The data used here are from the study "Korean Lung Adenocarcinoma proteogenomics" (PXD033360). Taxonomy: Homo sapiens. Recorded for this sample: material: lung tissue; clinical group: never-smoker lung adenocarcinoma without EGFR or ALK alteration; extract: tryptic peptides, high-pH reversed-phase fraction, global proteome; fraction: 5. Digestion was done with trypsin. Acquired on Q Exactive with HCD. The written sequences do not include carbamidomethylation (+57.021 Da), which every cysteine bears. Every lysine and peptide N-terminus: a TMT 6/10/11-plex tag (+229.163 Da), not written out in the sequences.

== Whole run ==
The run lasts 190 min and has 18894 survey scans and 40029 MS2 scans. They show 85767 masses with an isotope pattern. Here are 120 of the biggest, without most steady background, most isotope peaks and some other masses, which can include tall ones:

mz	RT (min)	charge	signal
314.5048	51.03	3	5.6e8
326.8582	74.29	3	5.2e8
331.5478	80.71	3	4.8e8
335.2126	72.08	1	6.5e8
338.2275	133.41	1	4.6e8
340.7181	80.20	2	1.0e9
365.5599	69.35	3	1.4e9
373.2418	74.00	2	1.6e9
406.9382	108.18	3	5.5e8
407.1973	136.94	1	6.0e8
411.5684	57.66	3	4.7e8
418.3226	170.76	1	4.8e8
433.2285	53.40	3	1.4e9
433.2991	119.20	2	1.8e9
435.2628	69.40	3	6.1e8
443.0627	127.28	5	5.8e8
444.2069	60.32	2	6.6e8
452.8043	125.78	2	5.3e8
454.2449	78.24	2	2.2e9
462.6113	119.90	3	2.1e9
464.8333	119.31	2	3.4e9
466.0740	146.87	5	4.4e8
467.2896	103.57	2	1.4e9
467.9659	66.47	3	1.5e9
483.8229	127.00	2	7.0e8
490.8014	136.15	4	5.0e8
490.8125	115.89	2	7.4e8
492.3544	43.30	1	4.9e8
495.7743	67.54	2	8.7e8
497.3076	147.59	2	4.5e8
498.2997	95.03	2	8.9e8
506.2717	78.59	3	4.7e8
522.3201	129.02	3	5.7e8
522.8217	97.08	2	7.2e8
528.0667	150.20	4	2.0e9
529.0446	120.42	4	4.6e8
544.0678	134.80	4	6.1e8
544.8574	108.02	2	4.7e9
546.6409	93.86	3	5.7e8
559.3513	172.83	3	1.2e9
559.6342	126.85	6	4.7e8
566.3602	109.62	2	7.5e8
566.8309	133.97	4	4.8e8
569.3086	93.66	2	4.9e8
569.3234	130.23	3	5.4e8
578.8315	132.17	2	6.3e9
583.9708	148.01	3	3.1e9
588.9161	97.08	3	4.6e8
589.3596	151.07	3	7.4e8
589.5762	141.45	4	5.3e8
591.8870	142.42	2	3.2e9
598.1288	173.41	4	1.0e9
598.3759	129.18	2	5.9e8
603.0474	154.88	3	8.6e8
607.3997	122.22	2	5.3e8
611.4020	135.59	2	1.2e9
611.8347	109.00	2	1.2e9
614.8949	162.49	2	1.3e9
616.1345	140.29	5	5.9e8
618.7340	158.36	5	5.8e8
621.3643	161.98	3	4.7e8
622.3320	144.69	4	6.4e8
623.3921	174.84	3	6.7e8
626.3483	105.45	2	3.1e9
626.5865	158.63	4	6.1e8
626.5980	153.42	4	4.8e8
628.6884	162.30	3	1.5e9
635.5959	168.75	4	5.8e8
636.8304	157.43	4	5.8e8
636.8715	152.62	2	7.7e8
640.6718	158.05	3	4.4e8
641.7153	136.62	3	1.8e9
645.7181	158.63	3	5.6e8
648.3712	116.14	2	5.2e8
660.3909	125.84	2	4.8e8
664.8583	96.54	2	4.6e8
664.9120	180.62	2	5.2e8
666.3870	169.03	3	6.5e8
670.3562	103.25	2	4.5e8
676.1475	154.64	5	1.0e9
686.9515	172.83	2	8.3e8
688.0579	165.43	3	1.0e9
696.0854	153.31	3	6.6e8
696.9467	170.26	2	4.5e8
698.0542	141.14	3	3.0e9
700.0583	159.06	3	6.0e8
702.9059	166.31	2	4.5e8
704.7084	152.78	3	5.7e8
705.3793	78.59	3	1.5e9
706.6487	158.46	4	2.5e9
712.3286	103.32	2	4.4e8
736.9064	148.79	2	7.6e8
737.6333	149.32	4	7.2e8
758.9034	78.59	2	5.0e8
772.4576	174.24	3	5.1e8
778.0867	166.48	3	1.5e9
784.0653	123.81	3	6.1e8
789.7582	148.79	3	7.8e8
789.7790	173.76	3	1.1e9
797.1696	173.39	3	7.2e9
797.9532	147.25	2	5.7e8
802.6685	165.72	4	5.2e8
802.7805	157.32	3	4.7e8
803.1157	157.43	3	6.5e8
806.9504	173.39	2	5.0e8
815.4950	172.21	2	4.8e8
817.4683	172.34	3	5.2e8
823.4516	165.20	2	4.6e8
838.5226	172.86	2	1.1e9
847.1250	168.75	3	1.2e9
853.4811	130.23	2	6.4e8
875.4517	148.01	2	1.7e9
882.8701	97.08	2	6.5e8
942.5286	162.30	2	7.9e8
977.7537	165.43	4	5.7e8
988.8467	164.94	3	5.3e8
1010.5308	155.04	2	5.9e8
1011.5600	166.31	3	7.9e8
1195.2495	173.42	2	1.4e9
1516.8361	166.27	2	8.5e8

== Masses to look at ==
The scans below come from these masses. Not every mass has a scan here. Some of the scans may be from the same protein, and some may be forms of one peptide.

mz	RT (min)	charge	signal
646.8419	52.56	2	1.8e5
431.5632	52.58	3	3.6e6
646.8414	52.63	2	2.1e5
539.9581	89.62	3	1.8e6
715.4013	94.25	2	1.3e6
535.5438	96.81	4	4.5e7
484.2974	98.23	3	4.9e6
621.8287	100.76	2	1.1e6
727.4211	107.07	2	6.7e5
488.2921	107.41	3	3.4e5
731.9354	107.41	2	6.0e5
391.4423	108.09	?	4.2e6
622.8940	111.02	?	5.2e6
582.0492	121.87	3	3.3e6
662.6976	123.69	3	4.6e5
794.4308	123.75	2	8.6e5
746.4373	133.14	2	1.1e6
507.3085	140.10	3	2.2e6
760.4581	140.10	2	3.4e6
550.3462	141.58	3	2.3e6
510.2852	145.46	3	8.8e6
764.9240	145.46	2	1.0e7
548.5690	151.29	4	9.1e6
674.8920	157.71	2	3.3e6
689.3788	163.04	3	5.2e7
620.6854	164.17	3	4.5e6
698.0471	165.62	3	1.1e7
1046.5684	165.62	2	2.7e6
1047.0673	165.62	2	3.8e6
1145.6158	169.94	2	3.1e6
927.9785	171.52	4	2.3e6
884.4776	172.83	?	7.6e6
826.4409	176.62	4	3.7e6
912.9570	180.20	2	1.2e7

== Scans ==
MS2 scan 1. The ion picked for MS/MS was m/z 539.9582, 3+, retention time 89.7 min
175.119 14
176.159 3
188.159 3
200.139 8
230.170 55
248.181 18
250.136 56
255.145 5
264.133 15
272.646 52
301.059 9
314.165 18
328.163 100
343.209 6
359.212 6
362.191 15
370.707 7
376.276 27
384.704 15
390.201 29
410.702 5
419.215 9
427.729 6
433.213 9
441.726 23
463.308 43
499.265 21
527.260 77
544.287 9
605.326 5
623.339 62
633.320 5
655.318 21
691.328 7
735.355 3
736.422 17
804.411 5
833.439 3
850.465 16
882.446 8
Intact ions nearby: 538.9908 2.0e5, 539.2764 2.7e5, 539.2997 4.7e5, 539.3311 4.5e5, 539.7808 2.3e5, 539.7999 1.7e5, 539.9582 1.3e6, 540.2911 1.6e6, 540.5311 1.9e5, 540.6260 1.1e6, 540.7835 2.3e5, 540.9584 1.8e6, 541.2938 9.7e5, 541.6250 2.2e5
Shortlist:
1. CHQLNICSK, high
Protein: Catenin alpha-1 (CTNNA1, P35221) (or a close relative)
Assignments: 328.163 -> b3(2+) | 527.260 -> b2 | 623.339 -> y3 | 230.170 -> cleaved tag | 463.308 -> y2 | 390.201 -> b1 | 376.276 -> y1 | 441.726 -> b5(2+) | 499.265 -> a2 | 655.318 -> b3 | 736.422 -> y4 | 850.465 -> y5 | 264.133 -> b2(2+) | 384.704 -> b4(2+) | 433.213 -> b5-NH3(2+) | 882.446 -> b5 | 605.326 -> y3-H2O | 833.439 -> y5-NH3

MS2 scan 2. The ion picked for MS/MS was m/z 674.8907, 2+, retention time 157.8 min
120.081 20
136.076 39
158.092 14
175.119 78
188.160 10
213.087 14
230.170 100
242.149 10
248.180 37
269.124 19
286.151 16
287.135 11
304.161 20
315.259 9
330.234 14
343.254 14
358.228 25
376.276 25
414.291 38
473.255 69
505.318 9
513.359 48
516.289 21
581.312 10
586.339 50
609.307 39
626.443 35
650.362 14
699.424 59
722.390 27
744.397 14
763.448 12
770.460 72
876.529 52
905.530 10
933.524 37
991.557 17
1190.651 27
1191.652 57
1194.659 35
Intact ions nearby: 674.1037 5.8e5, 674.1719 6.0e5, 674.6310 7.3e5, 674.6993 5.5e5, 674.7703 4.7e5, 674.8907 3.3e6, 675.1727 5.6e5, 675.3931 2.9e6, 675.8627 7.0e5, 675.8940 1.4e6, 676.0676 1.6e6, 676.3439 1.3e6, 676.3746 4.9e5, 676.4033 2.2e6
Shortlist:
1. QDLLAYLQR, high
Protein: Catenin alpha-1 (CTNNA1, P35221) (or a close relative)
Assignments: 230.170 -> cleaved tag | 175.119 -> y1 | 770.460 -> b5 | 473.255 -> b2 | 699.424 -> b4 | 876.529 -> y7 | 586.339 -> b3 | 136.076 -> immonium Y | 933.524 -> b6 | 358.228 -> b1 | 991.557 -> y8 | 286.151 -> y2-NH3 | 158.092 -> y1-NH3 | 650.362 -> y5 | 330.234 -> a1 | 763.448 -> y6 | 242.149 -> internal-LQ | 905.530 -> a6

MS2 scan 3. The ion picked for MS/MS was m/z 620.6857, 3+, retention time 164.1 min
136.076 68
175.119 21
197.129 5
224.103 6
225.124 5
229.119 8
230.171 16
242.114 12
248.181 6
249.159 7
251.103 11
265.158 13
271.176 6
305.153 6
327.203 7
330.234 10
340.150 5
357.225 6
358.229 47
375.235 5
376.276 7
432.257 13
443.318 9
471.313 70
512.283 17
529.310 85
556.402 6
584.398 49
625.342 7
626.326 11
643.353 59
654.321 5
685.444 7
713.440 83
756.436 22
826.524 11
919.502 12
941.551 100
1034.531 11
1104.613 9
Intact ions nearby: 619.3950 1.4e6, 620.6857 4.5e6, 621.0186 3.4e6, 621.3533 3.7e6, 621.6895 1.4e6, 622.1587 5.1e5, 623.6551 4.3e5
Shortlist:
1. QLIELDYLNPGSIR, high
Protein: Probable ATP-dependent RNA helicase DDX20 (DDX20, Q9UHI6)
Assignments: 941.551 -> b6 | 529.310 -> y5 | 713.440 -> b4 | 471.313 -> b2 | 136.076 -> immonium Y | 643.353 -> y6 | 584.398 -> b3 | 358.229 -> b1 | 756.436 -> y7 | 175.119 -> y1 | 512.283 -> y5-NH3 | 230.171 -> cleaved tag | 432.257 -> y4 | 265.158 -> y5(2+) | 242.114 -> internal-PGS | 919.502 -> y8 | 1034.531 -> y9 | 826.524 -> b5 | 626.326 -> y6-NH3 | 330.234 -> a1 | 1104.613 -> b7 | 443.318 -> a2 | 229.119 -> internal-LD | 685.444 -> a4 | 625.342 -> y6-H2O | 556.402 -> a3 | 271.176 -> y2-NH3 | 224.103 -> internal-PGS-H2O | 357.225 -> y3-H2O | 375.235 -> y3

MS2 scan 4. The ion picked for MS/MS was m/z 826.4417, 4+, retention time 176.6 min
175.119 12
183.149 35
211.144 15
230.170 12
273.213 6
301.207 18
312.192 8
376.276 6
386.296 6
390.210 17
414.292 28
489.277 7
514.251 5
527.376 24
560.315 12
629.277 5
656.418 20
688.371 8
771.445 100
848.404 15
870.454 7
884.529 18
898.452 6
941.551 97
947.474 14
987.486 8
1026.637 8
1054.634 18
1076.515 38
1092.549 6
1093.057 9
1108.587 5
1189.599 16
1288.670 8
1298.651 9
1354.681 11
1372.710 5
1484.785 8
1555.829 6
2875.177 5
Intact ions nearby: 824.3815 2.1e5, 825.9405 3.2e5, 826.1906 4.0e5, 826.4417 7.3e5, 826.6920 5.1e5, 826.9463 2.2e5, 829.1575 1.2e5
Shortlist:
1. AILEDLGLPLTSDDALM[+15.9949]VLEVCQAVSQR via the M+1 peak, medium
2. AILEDLGLP[+15.9949]LTSDDALMVLEVCQAVSQR via the M+1 peak, very low
Protein: Hexokinase-3 (HK3, P52790)
Assignments (best match): 771.445 -> b5 | 941.551 -> b7 | 1076.515 -> y9 | 183.149 -> internal-LP-CO | 414.292 -> b2 | 527.376 -> b3 | 656.418 -> b4 | 301.207 -> b1 | 884.529 -> b6 | 1054.634 -> b8 | 390.210 -> y3 | 1189.599 -> y10 | 848.404 -> y7 | 211.144 -> internal-LP | 947.474 -> y8 | 175.119 -> y1 | 230.170 -> cleaved tag | 560.315 -> y5 | 1288.670 -> y11 | 312.192 -> internal-PLT | 1026.637 -> a8 | 1484.785 -> y13-CH4SO | 688.371 -> y6 | 489.277 -> y4 | 1555.829 -> y14-CH4SO | 386.296 -> a2 | 273.213 -> a1 | 514.251 -> internal-PLTSD | 629.277 -> internal-PLTSDD

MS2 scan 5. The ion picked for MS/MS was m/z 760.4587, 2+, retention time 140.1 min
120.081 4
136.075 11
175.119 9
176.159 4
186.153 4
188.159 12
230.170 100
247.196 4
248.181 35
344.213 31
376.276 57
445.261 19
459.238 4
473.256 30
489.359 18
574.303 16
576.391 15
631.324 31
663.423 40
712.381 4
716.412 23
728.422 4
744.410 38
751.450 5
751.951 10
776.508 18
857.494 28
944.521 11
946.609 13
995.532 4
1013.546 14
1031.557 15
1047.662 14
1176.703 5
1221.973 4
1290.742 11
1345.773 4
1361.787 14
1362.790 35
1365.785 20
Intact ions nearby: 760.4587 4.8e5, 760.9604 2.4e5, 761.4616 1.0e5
Shortlist:
1. NETGLLSSIK, high
Protein: CTD small phosphatase-like protein 2 (CTDSPL2, Q05D32)
Assignments: 230.170 -> cleaved tag | 376.276 -> y1 | 663.423 -> y4 | 744.410 -> b5 | 631.324 -> b4 | 344.213 -> b1 | 473.256 -> b2 | 857.494 -> b6 | 716.412 -> a5 | 445.261 -> a2 | 489.359 -> y2 | 776.508 -> y5 | 574.303 -> b3 | 576.391 -> y3 | 1031.557 -> b8 | 1047.662 -> y8 | 1013.546 -> b8-H2O | 946.609 -> y7 | 944.521 -> b7 | 751.951 -> p-NH3(2+) | 751.450 -> p-H2O(2+) | 1176.703 -> y9

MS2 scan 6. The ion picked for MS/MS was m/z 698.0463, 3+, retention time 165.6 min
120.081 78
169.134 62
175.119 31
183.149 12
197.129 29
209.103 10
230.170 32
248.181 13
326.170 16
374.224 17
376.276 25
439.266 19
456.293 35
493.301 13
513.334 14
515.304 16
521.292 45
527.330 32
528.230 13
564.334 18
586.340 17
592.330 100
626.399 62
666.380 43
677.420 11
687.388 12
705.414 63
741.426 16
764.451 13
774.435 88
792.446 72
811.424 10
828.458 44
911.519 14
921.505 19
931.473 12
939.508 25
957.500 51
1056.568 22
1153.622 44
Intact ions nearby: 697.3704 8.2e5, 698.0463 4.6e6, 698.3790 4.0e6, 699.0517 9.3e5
Shortlist:
1. GSFALSFPVESDVAPIAR, high
Protein: Pregnancy zone protein (PZP, P20742)
Assignments: 592.330 -> b4 | 774.435 -> b6-H2O | 120.081 -> immonium F | 792.446 -> b6 | 705.414 -> b5 | 626.399 -> y6 | 169.134 -> internal-PV-CO | 957.500 -> y9 | 521.292 -> b3 | 828.458 -> y8 | 1153.622 -> y11 | 456.293 -> y4 | 230.170 -> cleaved tag | 527.330 -> y5 | 175.119 -> y1 | 197.129 -> internal-PV | 939.508 -> b7 | 1056.568 -> y10 | 439.266 -> y4-NH3 | 921.505 -> b7-H2O | 564.334 -> a4 | 374.224 -> b2 | 741.426 -> y7 | 326.170 -> internal-PVE | 911.519 -> a7 | 764.451 -> a6 | 493.301 -> a3 | 528.230 -> internal-PVESD | 677.420 -> a5 | 811.424 -> y8-NH3

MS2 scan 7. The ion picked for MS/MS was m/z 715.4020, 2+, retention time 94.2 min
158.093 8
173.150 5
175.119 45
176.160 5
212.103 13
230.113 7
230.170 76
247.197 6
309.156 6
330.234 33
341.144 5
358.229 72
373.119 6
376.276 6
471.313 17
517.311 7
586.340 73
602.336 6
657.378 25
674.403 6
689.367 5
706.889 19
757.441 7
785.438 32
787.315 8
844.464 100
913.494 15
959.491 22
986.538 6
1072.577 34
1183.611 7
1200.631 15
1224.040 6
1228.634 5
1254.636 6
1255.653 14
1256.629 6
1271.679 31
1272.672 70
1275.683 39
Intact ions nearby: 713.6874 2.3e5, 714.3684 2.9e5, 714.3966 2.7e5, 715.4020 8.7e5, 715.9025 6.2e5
Shortlist:
1. QLDAQQTQLR, high
Protein: DNA excision repair protein ERCC-5 (ERCC5, P28715)
Assignments: 844.464 -> y7 | 230.170 -> cleaved tag | 586.340 -> b3 | 358.229 -> b1 | 175.119 -> y1 | 1072.577 -> y9 | 330.234 -> a1 | 785.438 -> b5 | 657.378 -> b4 | 959.491 -> y8 | 706.889 -> p-NH3(2+) | 471.313 -> b2 | 913.494 -> b6 | 212.103 -> internal-QT-H2O | 158.093 -> y1-NH3 | 517.311 -> y4 | 757.441 -> a5 | 230.113 -> internal-QT

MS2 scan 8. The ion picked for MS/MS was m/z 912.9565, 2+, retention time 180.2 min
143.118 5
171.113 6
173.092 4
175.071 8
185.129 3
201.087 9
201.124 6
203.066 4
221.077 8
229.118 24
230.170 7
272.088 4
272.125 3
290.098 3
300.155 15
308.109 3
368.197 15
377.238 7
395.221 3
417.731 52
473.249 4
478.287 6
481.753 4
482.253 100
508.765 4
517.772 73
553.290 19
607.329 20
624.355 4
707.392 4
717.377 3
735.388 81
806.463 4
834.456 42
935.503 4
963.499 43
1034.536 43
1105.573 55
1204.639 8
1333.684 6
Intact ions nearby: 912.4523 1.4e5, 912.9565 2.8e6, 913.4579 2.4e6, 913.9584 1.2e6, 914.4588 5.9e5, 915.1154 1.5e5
Shortlist:
1. FTEQVEAAVEALSSD, high
Protein: Catenin alpha-1 (CTNNA1, P35221)
Assignments: 735.388 -> b4 | 1105.573 -> b8 | 963.499 -> b6 | 1034.536 -> b7 | 834.456 -> b5 | 229.118 -> internal-VE | 607.329 -> b3 | 300.155 -> internal-VEA | 201.087 -> internal-EA | 1204.639 -> b9 | 221.077 -> y2 | 175.071 -> internal-SS | 230.170 -> cleaved tag | 377.238 -> b1 | 171.113 -> internal-AV | 1333.684 -> b10 | 478.287 -> b2 | 201.124 -> internal-LS | 143.118 -> internal-AV-CO | 707.392 -> a4 | 935.503 -> a6 | 806.463 -> a5 | 173.092 -> internal-EA-CO | 203.066 -> y2-H2O | 717.377 -> b4-H2O | 308.109 -> y3 | 290.098 -> y3-H2O | 185.129 -> internal-AL | 272.125 -> internal-EAA

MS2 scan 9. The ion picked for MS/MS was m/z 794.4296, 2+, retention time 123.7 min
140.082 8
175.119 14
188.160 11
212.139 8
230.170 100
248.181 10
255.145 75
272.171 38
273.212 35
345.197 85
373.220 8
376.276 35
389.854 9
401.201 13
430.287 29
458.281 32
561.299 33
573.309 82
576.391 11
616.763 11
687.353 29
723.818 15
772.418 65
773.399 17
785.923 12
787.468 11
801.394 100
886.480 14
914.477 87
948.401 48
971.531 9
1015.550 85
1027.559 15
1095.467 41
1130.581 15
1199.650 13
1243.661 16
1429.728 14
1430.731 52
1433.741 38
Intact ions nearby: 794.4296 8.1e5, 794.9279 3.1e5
Shortlist:
1. DIDNNLITSTPR, high
Protein: CTD small phosphatase-like protein 2 (CTDSPL2, Q05D32)
Assignments: 801.394 -> b5 | 230.170 -> cleaved tag | 914.477 -> b6 | 1015.550 -> y9 | 345.197 -> b1 | 573.309 -> b3 | 255.145 -> y2-NH3 | 272.171 -> y2 | 561.299 -> y5 | 458.281 -> b2 | 430.287 -> a2 | 687.353 -> b4 | 773.399 -> a5 | 1243.661 -> y11 | 1130.581 -> y10 | 1027.559 -> b7 | 175.119 -> y1 | 886.480 -> a6 | 785.923 -> p-NH3(2+) | 787.468 -> y7 | 373.220 -> y3

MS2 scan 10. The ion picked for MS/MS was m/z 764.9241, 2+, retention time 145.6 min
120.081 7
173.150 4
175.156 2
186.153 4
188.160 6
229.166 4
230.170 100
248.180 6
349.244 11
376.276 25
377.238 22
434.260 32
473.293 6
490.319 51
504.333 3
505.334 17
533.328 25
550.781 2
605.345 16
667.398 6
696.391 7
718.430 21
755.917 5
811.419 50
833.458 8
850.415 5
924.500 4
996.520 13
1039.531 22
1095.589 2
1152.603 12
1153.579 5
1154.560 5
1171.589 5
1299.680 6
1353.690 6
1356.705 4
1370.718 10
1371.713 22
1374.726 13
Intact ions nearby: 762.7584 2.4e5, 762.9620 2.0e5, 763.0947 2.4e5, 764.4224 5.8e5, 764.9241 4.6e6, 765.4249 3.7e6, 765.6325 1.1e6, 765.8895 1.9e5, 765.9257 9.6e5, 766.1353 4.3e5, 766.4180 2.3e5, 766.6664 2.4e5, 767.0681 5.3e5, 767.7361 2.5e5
Shortlist:
1. FGVYDIDNK, high
Protein: Copine-3 (CPNE3, O75131)
Assignments: 230.170 -> cleaved tag | 490.319 -> y2 | 811.419 -> b5 | 434.260 -> b2 | 376.276 -> y1 | 533.328 -> b3 | 1039.531 -> b7 | 377.238 -> b1 | 718.430 -> y4 | 505.334 -> a3 | 605.345 -> y3 | 996.520 -> y6 | 1152.603 -> y8 | 349.244 -> a1 | 833.458 -> y5 | 120.081 -> immonium F | 696.391 -> b4 | 473.293 -> y2-NH3 | 1153.579 -> b8 | 755.917 -> p-H2O(2+) | 924.500 -> b6 | 1095.589 -> y7

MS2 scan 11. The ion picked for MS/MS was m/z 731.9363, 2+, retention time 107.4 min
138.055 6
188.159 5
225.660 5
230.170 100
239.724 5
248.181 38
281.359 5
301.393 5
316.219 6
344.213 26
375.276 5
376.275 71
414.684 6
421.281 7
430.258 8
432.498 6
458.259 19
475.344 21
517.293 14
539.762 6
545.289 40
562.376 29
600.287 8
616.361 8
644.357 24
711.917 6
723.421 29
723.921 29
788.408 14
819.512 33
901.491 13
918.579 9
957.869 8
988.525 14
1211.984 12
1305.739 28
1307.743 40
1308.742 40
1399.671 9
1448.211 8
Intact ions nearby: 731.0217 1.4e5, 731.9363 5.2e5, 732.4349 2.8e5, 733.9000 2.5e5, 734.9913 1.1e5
Shortlist:
1. NNSVSGLSVK, high
Protein: Probable ATP-dependent RNA helicase DDX20 (DDX20, Q9UHI6)
Assignments: 230.170 -> cleaved tag | 376.275 -> y1 | 545.289 -> b3 | 819.512 -> y6 | 723.921 -> p-NH3(2+) M+1 | 723.421 -> p-NH3(2+) | 562.376 -> y3 | 344.213 -> b1 | 644.357 -> b4 | 475.344 -> y2 | 458.259 -> b2 | 517.293 -> a3 | 788.408 -> b6 | 988.525 -> b8 | 901.491 -> b7 | 918.579 -> y7 | 616.361 -> a4 | 430.258 -> a2 | 316.219 -> a1

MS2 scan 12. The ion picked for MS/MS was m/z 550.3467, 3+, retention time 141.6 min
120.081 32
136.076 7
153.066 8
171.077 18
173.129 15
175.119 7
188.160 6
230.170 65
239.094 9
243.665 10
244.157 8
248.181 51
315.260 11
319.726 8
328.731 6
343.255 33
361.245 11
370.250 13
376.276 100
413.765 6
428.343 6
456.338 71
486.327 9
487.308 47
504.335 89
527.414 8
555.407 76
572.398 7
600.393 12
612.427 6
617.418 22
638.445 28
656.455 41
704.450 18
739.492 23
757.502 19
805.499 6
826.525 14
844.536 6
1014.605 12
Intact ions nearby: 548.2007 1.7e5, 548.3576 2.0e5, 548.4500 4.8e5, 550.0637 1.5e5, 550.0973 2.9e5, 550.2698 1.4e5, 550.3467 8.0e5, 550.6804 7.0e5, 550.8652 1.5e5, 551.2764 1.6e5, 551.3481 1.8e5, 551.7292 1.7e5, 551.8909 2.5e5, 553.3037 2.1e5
Shortlist:
1. LLVTTSTSLQK, high
Protein: Huntingtin-interacting protein 1-related protein (HIP1R, O75146)
Assignments: 376.276 -> y1 | 504.335 -> y2 | 555.407 -> b3 | 456.338 -> b2 | 230.170 -> cleaved tag | 487.308 -> y2-NH3 | 656.455 -> b4 | 343.255 -> b1 | 638.445 -> b4-H2O | 739.492 -> b5-H2O | 617.418 -> y3 | 757.502 -> b5 | 704.450 -> y4 | 826.525 -> b6-H2O | 600.393 -> y3-NH3 | 1014.605 -> b8-H2O | 315.260 -> a1 | 486.327 -> y2-H2O | 244.157 -> y2-NH3(2+) | 527.414 -> a3 | 844.536 -> b6 | 805.499 -> y5 | 428.343 -> a2

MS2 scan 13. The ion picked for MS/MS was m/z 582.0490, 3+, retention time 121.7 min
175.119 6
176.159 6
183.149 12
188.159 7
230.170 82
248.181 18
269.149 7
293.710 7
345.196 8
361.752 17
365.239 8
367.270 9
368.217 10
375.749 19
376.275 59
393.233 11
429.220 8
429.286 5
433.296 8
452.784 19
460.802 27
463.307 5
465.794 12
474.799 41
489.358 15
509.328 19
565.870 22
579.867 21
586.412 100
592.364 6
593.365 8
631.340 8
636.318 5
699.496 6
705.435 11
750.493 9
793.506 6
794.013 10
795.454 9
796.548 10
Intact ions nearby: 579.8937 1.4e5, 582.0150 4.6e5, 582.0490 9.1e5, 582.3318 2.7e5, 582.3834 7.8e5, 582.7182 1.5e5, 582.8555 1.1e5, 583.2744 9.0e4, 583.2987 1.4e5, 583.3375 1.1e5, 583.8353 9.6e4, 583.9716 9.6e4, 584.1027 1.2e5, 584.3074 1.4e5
Shortlist:
1. YKPTPIPIK, high
Protein: Desmoglein-2 (DSG2, Q14126)
Assignments: 586.412 -> y3 | 230.170 -> cleaved tag | 376.275 -> y1 | 474.799 -> b4(2+) | 579.867 -> b6(2+) | 375.749 -> b2(2+) | 489.358 -> y2 | 465.794 -> b4-H2O(2+) | 393.233 -> b1 | 796.548 -> y5 | 750.493 -> b2 | 365.239 -> a1 | 293.710 -> y3(2+) | 699.496 -> y4

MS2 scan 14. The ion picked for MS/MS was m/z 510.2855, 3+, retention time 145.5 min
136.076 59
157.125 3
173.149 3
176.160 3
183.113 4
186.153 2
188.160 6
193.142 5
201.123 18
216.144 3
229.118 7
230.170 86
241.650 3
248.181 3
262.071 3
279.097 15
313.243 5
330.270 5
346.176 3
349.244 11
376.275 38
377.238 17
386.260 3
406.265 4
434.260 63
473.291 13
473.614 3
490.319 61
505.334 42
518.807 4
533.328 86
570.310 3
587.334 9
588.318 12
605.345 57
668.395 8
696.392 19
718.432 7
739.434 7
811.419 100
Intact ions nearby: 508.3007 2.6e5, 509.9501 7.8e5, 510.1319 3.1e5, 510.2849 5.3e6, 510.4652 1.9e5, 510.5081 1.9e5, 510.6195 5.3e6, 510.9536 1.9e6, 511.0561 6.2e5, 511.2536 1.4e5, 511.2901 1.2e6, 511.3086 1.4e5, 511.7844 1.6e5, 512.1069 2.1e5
Same neutral mass as scan 10, in a different charge state and at about the same time. Recurring here: that scan's b2, b3, b4, b5, y1, y2, y3 and y4.
Shortlist:
1. FGVYDIDNK, high
Protein: Copine-3 (CPNE3, O75131)
Assignments: 811.419 -> b5 | 533.328 -> b3 | 230.170 -> cleaved tag | 434.260 -> b2 | 490.319 -> y2 | 136.076 -> immonium Y | 605.345 -> y3 | 505.334 -> a3 | 376.275 -> y1 | 696.392 -> b4 | 201.123 -> internal-DI-CO | 377.238 -> b1 | 279.097 -> internal-YD | 473.291 -> y2-NH3 | 588.318 -> y3-NH3 | 349.244 -> a1 | 587.334 -> y3-H2O | 668.395 -> a4 | 229.118 -> internal-DI | 718.432 -> y4 | 406.265 -> a2

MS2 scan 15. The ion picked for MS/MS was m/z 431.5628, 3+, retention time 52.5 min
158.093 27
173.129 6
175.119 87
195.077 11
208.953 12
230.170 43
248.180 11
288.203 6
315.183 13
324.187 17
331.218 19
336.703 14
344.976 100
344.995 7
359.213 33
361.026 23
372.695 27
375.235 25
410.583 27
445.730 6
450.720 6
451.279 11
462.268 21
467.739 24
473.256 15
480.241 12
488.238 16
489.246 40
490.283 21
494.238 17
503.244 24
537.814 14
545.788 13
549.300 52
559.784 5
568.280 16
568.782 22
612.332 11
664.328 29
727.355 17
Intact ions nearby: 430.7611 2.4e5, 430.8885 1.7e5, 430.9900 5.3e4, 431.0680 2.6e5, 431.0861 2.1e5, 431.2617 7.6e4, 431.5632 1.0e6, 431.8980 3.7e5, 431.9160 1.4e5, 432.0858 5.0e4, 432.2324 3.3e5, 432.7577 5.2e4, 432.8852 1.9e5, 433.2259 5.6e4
Shortlist:
1. ENRDSSSLR, high
Protein: Protein phosphatase 1 regulatory subunit 12A (PPP1R12A, O14974)
Assignments: 175.119 -> y1 | 549.300 -> y5 | 230.170 -> cleaved tag | 359.213 -> b1 | 664.328 -> y6 | 158.093 -> y1-NH3 | 372.695 -> b4(2+) | 375.235 -> y3 | 467.739 -> y8(2+) | 503.244 -> b7(2+) | 462.268 -> y4 | 331.218 -> a1 | 727.355 -> b4-NH3 | 494.238 -> b7-H2O(2+) | 473.256 -> b2 | 315.183 -> b3(2+) | 612.332 -> b3-NH3 | 450.720 -> b6-H2O(2+) | 288.203 -> y2 | 559.784 -> b8(2+)

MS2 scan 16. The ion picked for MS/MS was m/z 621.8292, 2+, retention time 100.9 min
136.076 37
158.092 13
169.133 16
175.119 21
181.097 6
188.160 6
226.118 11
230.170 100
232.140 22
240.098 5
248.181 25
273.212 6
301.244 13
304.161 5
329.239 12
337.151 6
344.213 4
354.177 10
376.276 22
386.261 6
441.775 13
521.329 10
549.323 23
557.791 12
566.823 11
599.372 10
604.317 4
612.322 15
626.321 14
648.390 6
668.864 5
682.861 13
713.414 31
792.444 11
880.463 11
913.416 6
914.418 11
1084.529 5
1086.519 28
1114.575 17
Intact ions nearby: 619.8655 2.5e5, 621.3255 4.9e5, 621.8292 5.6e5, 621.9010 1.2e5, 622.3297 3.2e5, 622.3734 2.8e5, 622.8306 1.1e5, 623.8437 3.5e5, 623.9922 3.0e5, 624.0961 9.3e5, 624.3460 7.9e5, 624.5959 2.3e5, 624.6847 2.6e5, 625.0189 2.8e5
Shortlist: no confident match

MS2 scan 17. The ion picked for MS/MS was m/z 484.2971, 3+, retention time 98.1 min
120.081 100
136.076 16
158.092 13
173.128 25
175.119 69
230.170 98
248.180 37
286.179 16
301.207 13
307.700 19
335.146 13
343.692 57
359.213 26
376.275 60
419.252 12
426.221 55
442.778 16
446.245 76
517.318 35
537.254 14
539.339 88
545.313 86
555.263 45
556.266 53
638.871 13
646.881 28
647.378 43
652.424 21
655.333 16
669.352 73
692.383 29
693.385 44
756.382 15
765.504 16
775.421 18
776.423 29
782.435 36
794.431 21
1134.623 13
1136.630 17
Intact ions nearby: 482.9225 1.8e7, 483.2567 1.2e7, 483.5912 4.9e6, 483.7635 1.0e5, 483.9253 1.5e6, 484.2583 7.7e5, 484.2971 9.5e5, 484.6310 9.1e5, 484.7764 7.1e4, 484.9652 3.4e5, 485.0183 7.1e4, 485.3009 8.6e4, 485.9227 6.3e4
Shortlist:
1. ANRDLIYK, high
Protein: Catenin alpha-1 (CTNNA1, P35221)
Assignments: 230.170 -> cleaved tag | 539.339 -> y2 | 669.352 -> b4-NH3 | 376.275 -> y1 | 343.692 -> b4(2+) | 782.435 -> b5-NH3 | 652.424 -> y3 | 136.076 -> immonium Y | 286.179 -> b3(2+) | 765.504 -> y4 | 301.207 -> b1
Probable second peptide in the scan: ESVFTVEGGHR (3+), giving 175.119 -> y1 | 426.221 -> y4 | 446.245 -> b2 | 545.313 -> b3 | 555.263 -> y5 | 692.383 -> b4

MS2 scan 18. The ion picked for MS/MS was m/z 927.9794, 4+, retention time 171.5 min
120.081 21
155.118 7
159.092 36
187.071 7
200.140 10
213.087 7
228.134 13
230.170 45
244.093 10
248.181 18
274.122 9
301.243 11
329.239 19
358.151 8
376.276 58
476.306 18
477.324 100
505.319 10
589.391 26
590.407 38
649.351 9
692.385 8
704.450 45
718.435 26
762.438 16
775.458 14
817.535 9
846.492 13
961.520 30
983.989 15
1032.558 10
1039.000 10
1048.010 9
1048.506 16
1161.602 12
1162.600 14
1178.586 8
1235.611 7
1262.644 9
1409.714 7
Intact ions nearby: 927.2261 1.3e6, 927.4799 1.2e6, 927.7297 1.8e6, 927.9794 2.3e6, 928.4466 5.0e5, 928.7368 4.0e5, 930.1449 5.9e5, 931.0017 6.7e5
Shortlist:
1. VFIEGADAETFSEGEM[+15.9949]VTFINWGNLNITK via the M+2 peak, medium
2. VFIEGADAETFSEGEMVTFINW[+15.9949]GNLNITK via the M+2 peak, very low
Protein: Bifunctional glutamate/proline--tRNA ligase (EPRS1, P07814)
Assignments (best match): 477.324 -> y2 | 376.276 -> y1 | 230.170 -> cleaved tag | 704.450 -> y4 | 590.407 -> y3 | 159.092 -> immonium W | 961.520 -> b7 | 718.435 -> b4 | 589.391 -> b3 | 120.081 -> immonium F | 329.239 -> b1 | 476.306 -> b2 | 775.458 -> b5 | 1162.600 -> b9 M+1 | 228.134 -> internal-IN | 846.492 -> b6 | 1161.602 -> b9 | 301.243 -> a1 | 200.140 -> internal-IN-CO | 244.093 -> internal-GAD | 1032.558 -> b8 | 817.535 -> y5 | 1262.644 -> b10 | 358.151 -> internal-NWG | 187.071 -> internal-EG | 1409.714 -> b11

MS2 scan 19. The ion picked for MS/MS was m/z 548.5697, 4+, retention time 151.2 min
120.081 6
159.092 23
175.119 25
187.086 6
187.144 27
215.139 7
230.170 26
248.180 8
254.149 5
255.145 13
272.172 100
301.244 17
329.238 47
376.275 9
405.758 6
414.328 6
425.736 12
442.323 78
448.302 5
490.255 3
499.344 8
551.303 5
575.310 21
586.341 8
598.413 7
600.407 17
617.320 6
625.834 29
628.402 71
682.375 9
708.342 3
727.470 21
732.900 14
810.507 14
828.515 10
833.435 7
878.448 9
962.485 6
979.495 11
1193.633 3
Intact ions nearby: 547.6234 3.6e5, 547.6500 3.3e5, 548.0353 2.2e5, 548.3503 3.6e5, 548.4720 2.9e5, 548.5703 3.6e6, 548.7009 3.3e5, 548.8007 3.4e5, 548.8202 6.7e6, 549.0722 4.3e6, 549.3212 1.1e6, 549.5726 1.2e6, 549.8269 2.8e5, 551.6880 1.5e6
Shortlist:
1. VLWVTLTGIEGHRVEPR, high
Protein: Hexokinase-3 (HK3, P52790)
Assignments: 272.172 -> y2 | 442.323 -> b2 | 628.402 -> b3 | 329.238 -> b1 | 625.834 -> y11(2+) | 187.144 -> internal-TL-CO | 230.170 -> cleaved tag | 175.119 -> y1 | 159.092 -> immonium W | 727.470 -> b4 | 575.310 -> y10(2+) | 600.407 -> a3 | 301.244 -> a1 | 732.900 -> y13(2+) | 810.507 -> b5-H2O | 255.145 -> y2-NH3 | 425.736 -> y7(2+) | 828.515 -> b5 | 682.375 -> y12(2+) | 833.435 -> y7-NH3 | 215.139 -> internal-TL | 962.485 -> y8-NH3 | 617.320 -> y11-NH3(2+) | 414.328 -> a2 | 490.255 -> y8(2+)

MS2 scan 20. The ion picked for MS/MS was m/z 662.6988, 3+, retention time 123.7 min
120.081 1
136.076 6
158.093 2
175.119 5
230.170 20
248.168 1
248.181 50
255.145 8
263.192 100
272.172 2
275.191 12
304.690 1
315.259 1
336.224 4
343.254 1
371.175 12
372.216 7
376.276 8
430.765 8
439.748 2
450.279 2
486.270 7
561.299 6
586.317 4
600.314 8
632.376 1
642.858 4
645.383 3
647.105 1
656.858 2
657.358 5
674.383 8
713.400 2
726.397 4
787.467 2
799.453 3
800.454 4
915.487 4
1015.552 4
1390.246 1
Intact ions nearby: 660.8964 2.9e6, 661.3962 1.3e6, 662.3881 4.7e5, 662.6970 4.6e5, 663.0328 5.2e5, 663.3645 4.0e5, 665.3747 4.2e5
Compared with scan 9, the neutral mass is about 398.23 Da heavier. Recurring here: that scan's y1, y2, y5, y7 and y9.
Shortlist:
1. IERDIDNNLITSTPR, high
Protein: CTD small phosphatase-like protein 2 (CTDSPL2, Q05D32)
Assignments: 230.170 -> cleaved tag | 255.145 -> y2-NH3 | 600.314 -> b8(2+) | 674.383 -> y6 | 486.270 -> b6(2+) | 372.216 -> b4(2+) | 561.299 -> y5 | 657.358 -> y6-NH3 | 175.119 -> y1 | 1015.552 -> y9 | 726.397 -> b4-NH3 | 272.172 -> y2 | 656.858 -> b9(2+) | 158.093 -> y1-NH3 | 787.467 -> y7 | 713.400 -> b10(2+) | 343.254 -> b1 | 315.259 -> a1

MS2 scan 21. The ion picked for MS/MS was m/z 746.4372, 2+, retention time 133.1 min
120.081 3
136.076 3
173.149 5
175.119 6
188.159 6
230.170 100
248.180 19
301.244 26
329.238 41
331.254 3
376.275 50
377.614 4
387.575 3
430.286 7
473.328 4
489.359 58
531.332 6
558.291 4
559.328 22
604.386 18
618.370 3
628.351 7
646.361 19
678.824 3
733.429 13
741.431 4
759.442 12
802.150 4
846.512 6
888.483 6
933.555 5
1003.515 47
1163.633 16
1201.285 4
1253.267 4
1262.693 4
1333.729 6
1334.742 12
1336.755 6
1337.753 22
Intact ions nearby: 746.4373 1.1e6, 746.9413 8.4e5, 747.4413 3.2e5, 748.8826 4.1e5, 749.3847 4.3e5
Shortlist:
1. VTESIEDIK, high
Protein: Zinc finger MYM-type protein 4 (ZMYM4, Q5VZL5)
Assignments: 230.170 -> cleaved tag | 489.359 -> y2 | 376.275 -> y1 | 1003.515 -> b7 | 329.238 -> b1 | 301.244 -> a1 | 559.328 -> b3 | 646.361 -> b4 | 604.386 -> y3 | 1163.633 -> y8 | 733.429 -> y4 | 759.442 -> b5 | 628.351 -> b4-H2O | 430.286 -> b2 | 846.512 -> y5 | 888.483 -> b6 | 531.332 -> a3 | 741.431 -> b5-H2O | 618.370 -> a4

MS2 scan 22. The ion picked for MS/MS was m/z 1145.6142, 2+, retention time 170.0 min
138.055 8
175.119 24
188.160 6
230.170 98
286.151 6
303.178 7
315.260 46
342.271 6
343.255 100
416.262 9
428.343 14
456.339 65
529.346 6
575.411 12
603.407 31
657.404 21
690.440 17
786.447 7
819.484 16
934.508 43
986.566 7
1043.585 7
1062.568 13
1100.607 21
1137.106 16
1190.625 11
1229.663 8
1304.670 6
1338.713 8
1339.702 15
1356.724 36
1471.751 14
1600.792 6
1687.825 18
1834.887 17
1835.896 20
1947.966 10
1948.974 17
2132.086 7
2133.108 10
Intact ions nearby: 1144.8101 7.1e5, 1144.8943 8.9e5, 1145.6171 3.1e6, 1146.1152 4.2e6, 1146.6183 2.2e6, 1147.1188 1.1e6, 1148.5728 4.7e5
Shortlist:
1. LLFSEDQQGGSLEQLLQR, high
Protein: SUN domain-containing protein 1 (SUN1, O94901)
Assignments: 343.255 -> b1 | 230.170 -> cleaved tag | 456.339 -> b2 | 315.260 -> a1 | 934.508 -> b6 | 1356.724 -> y12 | 603.407 -> b3 | 175.119 -> y1 | 657.404 -> y5 | 1100.607 -> y10 | 1835.896 -> y16 M+1 | 1687.825 -> y15 | 1948.974 -> y17 M+1 | 690.440 -> b4 | 1834.887 -> y16 | 1137.106 -> p-NH3(2+) | 819.484 -> b5 | 1339.702 -> y12-NH3 | 428.343 -> a2 | 1471.751 -> y13 | 1062.568 -> b7 | 575.411 -> a3 | 1190.625 -> b8 | 1947.966 -> y17 | 416.262 -> y3 | 1338.713 -> y12-H2O | 1043.585 -> y9 | 786.447 -> y6 | 303.178 -> y2 | 986.566 -> y8 | 286.151 -> y2-NH3 | 529.346 -> y4 | 1600.792 -> y14 | 1304.670 -> b10

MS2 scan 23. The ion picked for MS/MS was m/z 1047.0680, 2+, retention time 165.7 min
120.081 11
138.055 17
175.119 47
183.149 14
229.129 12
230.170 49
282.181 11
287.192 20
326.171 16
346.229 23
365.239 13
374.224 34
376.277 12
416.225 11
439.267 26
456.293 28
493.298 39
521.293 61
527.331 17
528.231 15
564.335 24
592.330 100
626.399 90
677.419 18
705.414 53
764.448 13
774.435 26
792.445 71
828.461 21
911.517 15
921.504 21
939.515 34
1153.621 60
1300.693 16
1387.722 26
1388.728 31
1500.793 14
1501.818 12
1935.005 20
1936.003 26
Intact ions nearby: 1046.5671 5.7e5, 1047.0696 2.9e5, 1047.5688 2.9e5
Shortlist:
1. GSFALSFPVESDVAPIAR via the M+1 peak, high
Protein: Pregnancy zone protein (PZP, P20742)
Assignments: 592.330 -> b4 | 626.399 -> y6 | 792.445 -> b6 | 521.293 -> b3 | 1153.621 -> y11 | 705.414 -> b5 | 230.170 -> cleaved tag | 175.119 -> y1 | 493.298 -> a3 | 374.224 -> b2 | 939.515 -> b7 | 1388.728 -> y13 M+1 | 456.293 -> y4 | 439.267 -> y4-NH3 | 774.435 -> b6-H2O | 1387.722 -> y13 | 564.335 -> a4 | 346.229 -> a2 | 921.504 -> b7-H2O | 828.461 -> y8 | 287.192 -> b1 | 677.419 -> a5 | 527.331 -> y5 | 1300.693 -> y12 | 326.171 -> internal-PVE | 528.231 -> internal-PVESD | 911.517 -> a7 | 764.448 -> a6 | 229.129 -> y2-NH3 | 282.181 -> internal-API | 120.081 -> immonium F

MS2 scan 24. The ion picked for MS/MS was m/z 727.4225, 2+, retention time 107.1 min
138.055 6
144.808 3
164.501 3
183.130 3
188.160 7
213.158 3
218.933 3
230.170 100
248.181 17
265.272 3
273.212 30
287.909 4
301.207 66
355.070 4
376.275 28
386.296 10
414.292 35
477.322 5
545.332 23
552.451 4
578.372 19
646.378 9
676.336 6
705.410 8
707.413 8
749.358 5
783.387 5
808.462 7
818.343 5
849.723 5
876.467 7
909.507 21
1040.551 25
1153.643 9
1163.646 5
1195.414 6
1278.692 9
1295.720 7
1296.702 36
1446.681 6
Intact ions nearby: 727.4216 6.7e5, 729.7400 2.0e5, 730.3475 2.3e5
Shortlist:
1. AIMTTETTK, high
Protein: Desmoglein-2 (DSG2, Q14126)
Assignments: 230.170 -> cleaved tag | 301.207 -> b1 | 414.292 -> b2 | 273.212 -> a1 | 376.275 -> y1 | 1040.551 -> y7 | 545.332 -> b3 | 909.507 -> y6 | 578.372 -> y3 | 386.296 -> a2 | 646.378 -> b4 | 1153.643 -> y8 | 707.413 -> y4 | 876.467 -> b6 | 808.462 -> y5 | 477.322 -> y2

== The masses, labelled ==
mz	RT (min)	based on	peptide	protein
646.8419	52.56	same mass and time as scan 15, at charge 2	ENRDSSSLR	PPP1R12A
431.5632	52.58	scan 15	ENRDSSSLR	PPP1R12A
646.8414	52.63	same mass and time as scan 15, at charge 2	ENRDSSSLR	PPP1R12A
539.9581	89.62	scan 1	CHQLNICSK	CTNNA1 (or a close relative)
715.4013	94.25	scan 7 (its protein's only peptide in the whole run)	QLDAQQTQLR	ERCC5 (rests on one peptide)
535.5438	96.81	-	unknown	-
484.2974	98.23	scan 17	ANRDLIYK	CTNNA1
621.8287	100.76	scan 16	unknown	-
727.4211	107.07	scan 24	AIMTTETTK	DSG2
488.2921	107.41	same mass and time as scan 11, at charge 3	NNSVSGLSVK	DDX20
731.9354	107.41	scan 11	NNSVSGLSVK	DDX20
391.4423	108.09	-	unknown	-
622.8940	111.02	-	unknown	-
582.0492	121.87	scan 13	YKPTPIPIK	DSG2
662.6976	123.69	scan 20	IERDIDNNLITSTPR	CTDSPL2
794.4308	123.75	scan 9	DIDNNLITSTPR	CTDSPL2
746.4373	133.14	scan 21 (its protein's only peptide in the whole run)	VTESIEDIK	ZMYM4 (rests on one peptide)
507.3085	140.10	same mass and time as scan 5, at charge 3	NETGLLSSIK	CTDSPL2
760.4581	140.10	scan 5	NETGLLSSIK	CTDSPL2
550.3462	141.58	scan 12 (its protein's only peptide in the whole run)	LLVTTSTSLQK	HIP1R (rests on one peptide)
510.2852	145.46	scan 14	FGVYDIDNK	CPNE3
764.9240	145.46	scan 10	FGVYDIDNK	CPNE3
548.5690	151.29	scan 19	VLWVTLTGIEGHRVEPR	HK3
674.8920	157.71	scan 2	QDLLAYLQR	CTNNA1 (or a close relative)
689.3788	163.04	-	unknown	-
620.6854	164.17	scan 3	QLIELDYLNPGSIR	DDX20
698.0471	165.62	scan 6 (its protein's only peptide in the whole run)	GSFALSFPVESDVAPIAR	PZP (rests on one peptide)
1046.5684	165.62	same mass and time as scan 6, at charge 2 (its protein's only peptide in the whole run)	GSFALSFPVESDVAPIAR	PZP (rests on one peptide)
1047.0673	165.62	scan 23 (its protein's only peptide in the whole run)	GSFALSFPVESDVAPIAR via the M+1 peak	PZP (rests on one peptide)
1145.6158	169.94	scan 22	LLFSEDQQGGSLEQLLQR	SUN1
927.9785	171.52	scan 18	VFIEGADAETFSEGEM[+15.9949]VTFINWGNLNITK via the M+2 peak (site uncertain)	EPRS1
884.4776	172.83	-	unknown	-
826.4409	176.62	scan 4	AILEDLGLPLTSDDALM[+15.9949]VLEVCQAVSQR via the M+1 peak (site uncertain)	HK3
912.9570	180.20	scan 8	FTEQVEAAVEALSSD	CTNNA1

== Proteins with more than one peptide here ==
- Scans 1, 2, 8 and 17: 4 peptides of Catenin alpha-1 (CTNNA1, P35221). These scans cover residues 239-246, 587-601, 774-782 and 787-795 of its 906 residues. 2 of the peptides could also come from a close relative.
- Scans 3 and 11: 2 peptides of Probable ATP-dependent RNA helicase DDX20 (DDX20, Q9UHI6). These scans cover residues 193-206 and 498-507 of its 824 residues.
- Scans 4 and 19: 2 peptides of Hexokinase-3 (HK3, P52790). These scans cover residues 105-121 and 808-835 of its 923 residues.
- Scans 5, 9 and 20: 3 peptides of CTD small phosphatase-like protein 2 (CTDSPL2, Q05D32). These scans cover residues 44-53 and 74-88 of its 466 residues.
- Scans 13 and 24: 2 peptides of Desmoglein-2 (DSG2, Q14126). These scans cover residues 368-376 and 738-746 of its 1118 residues.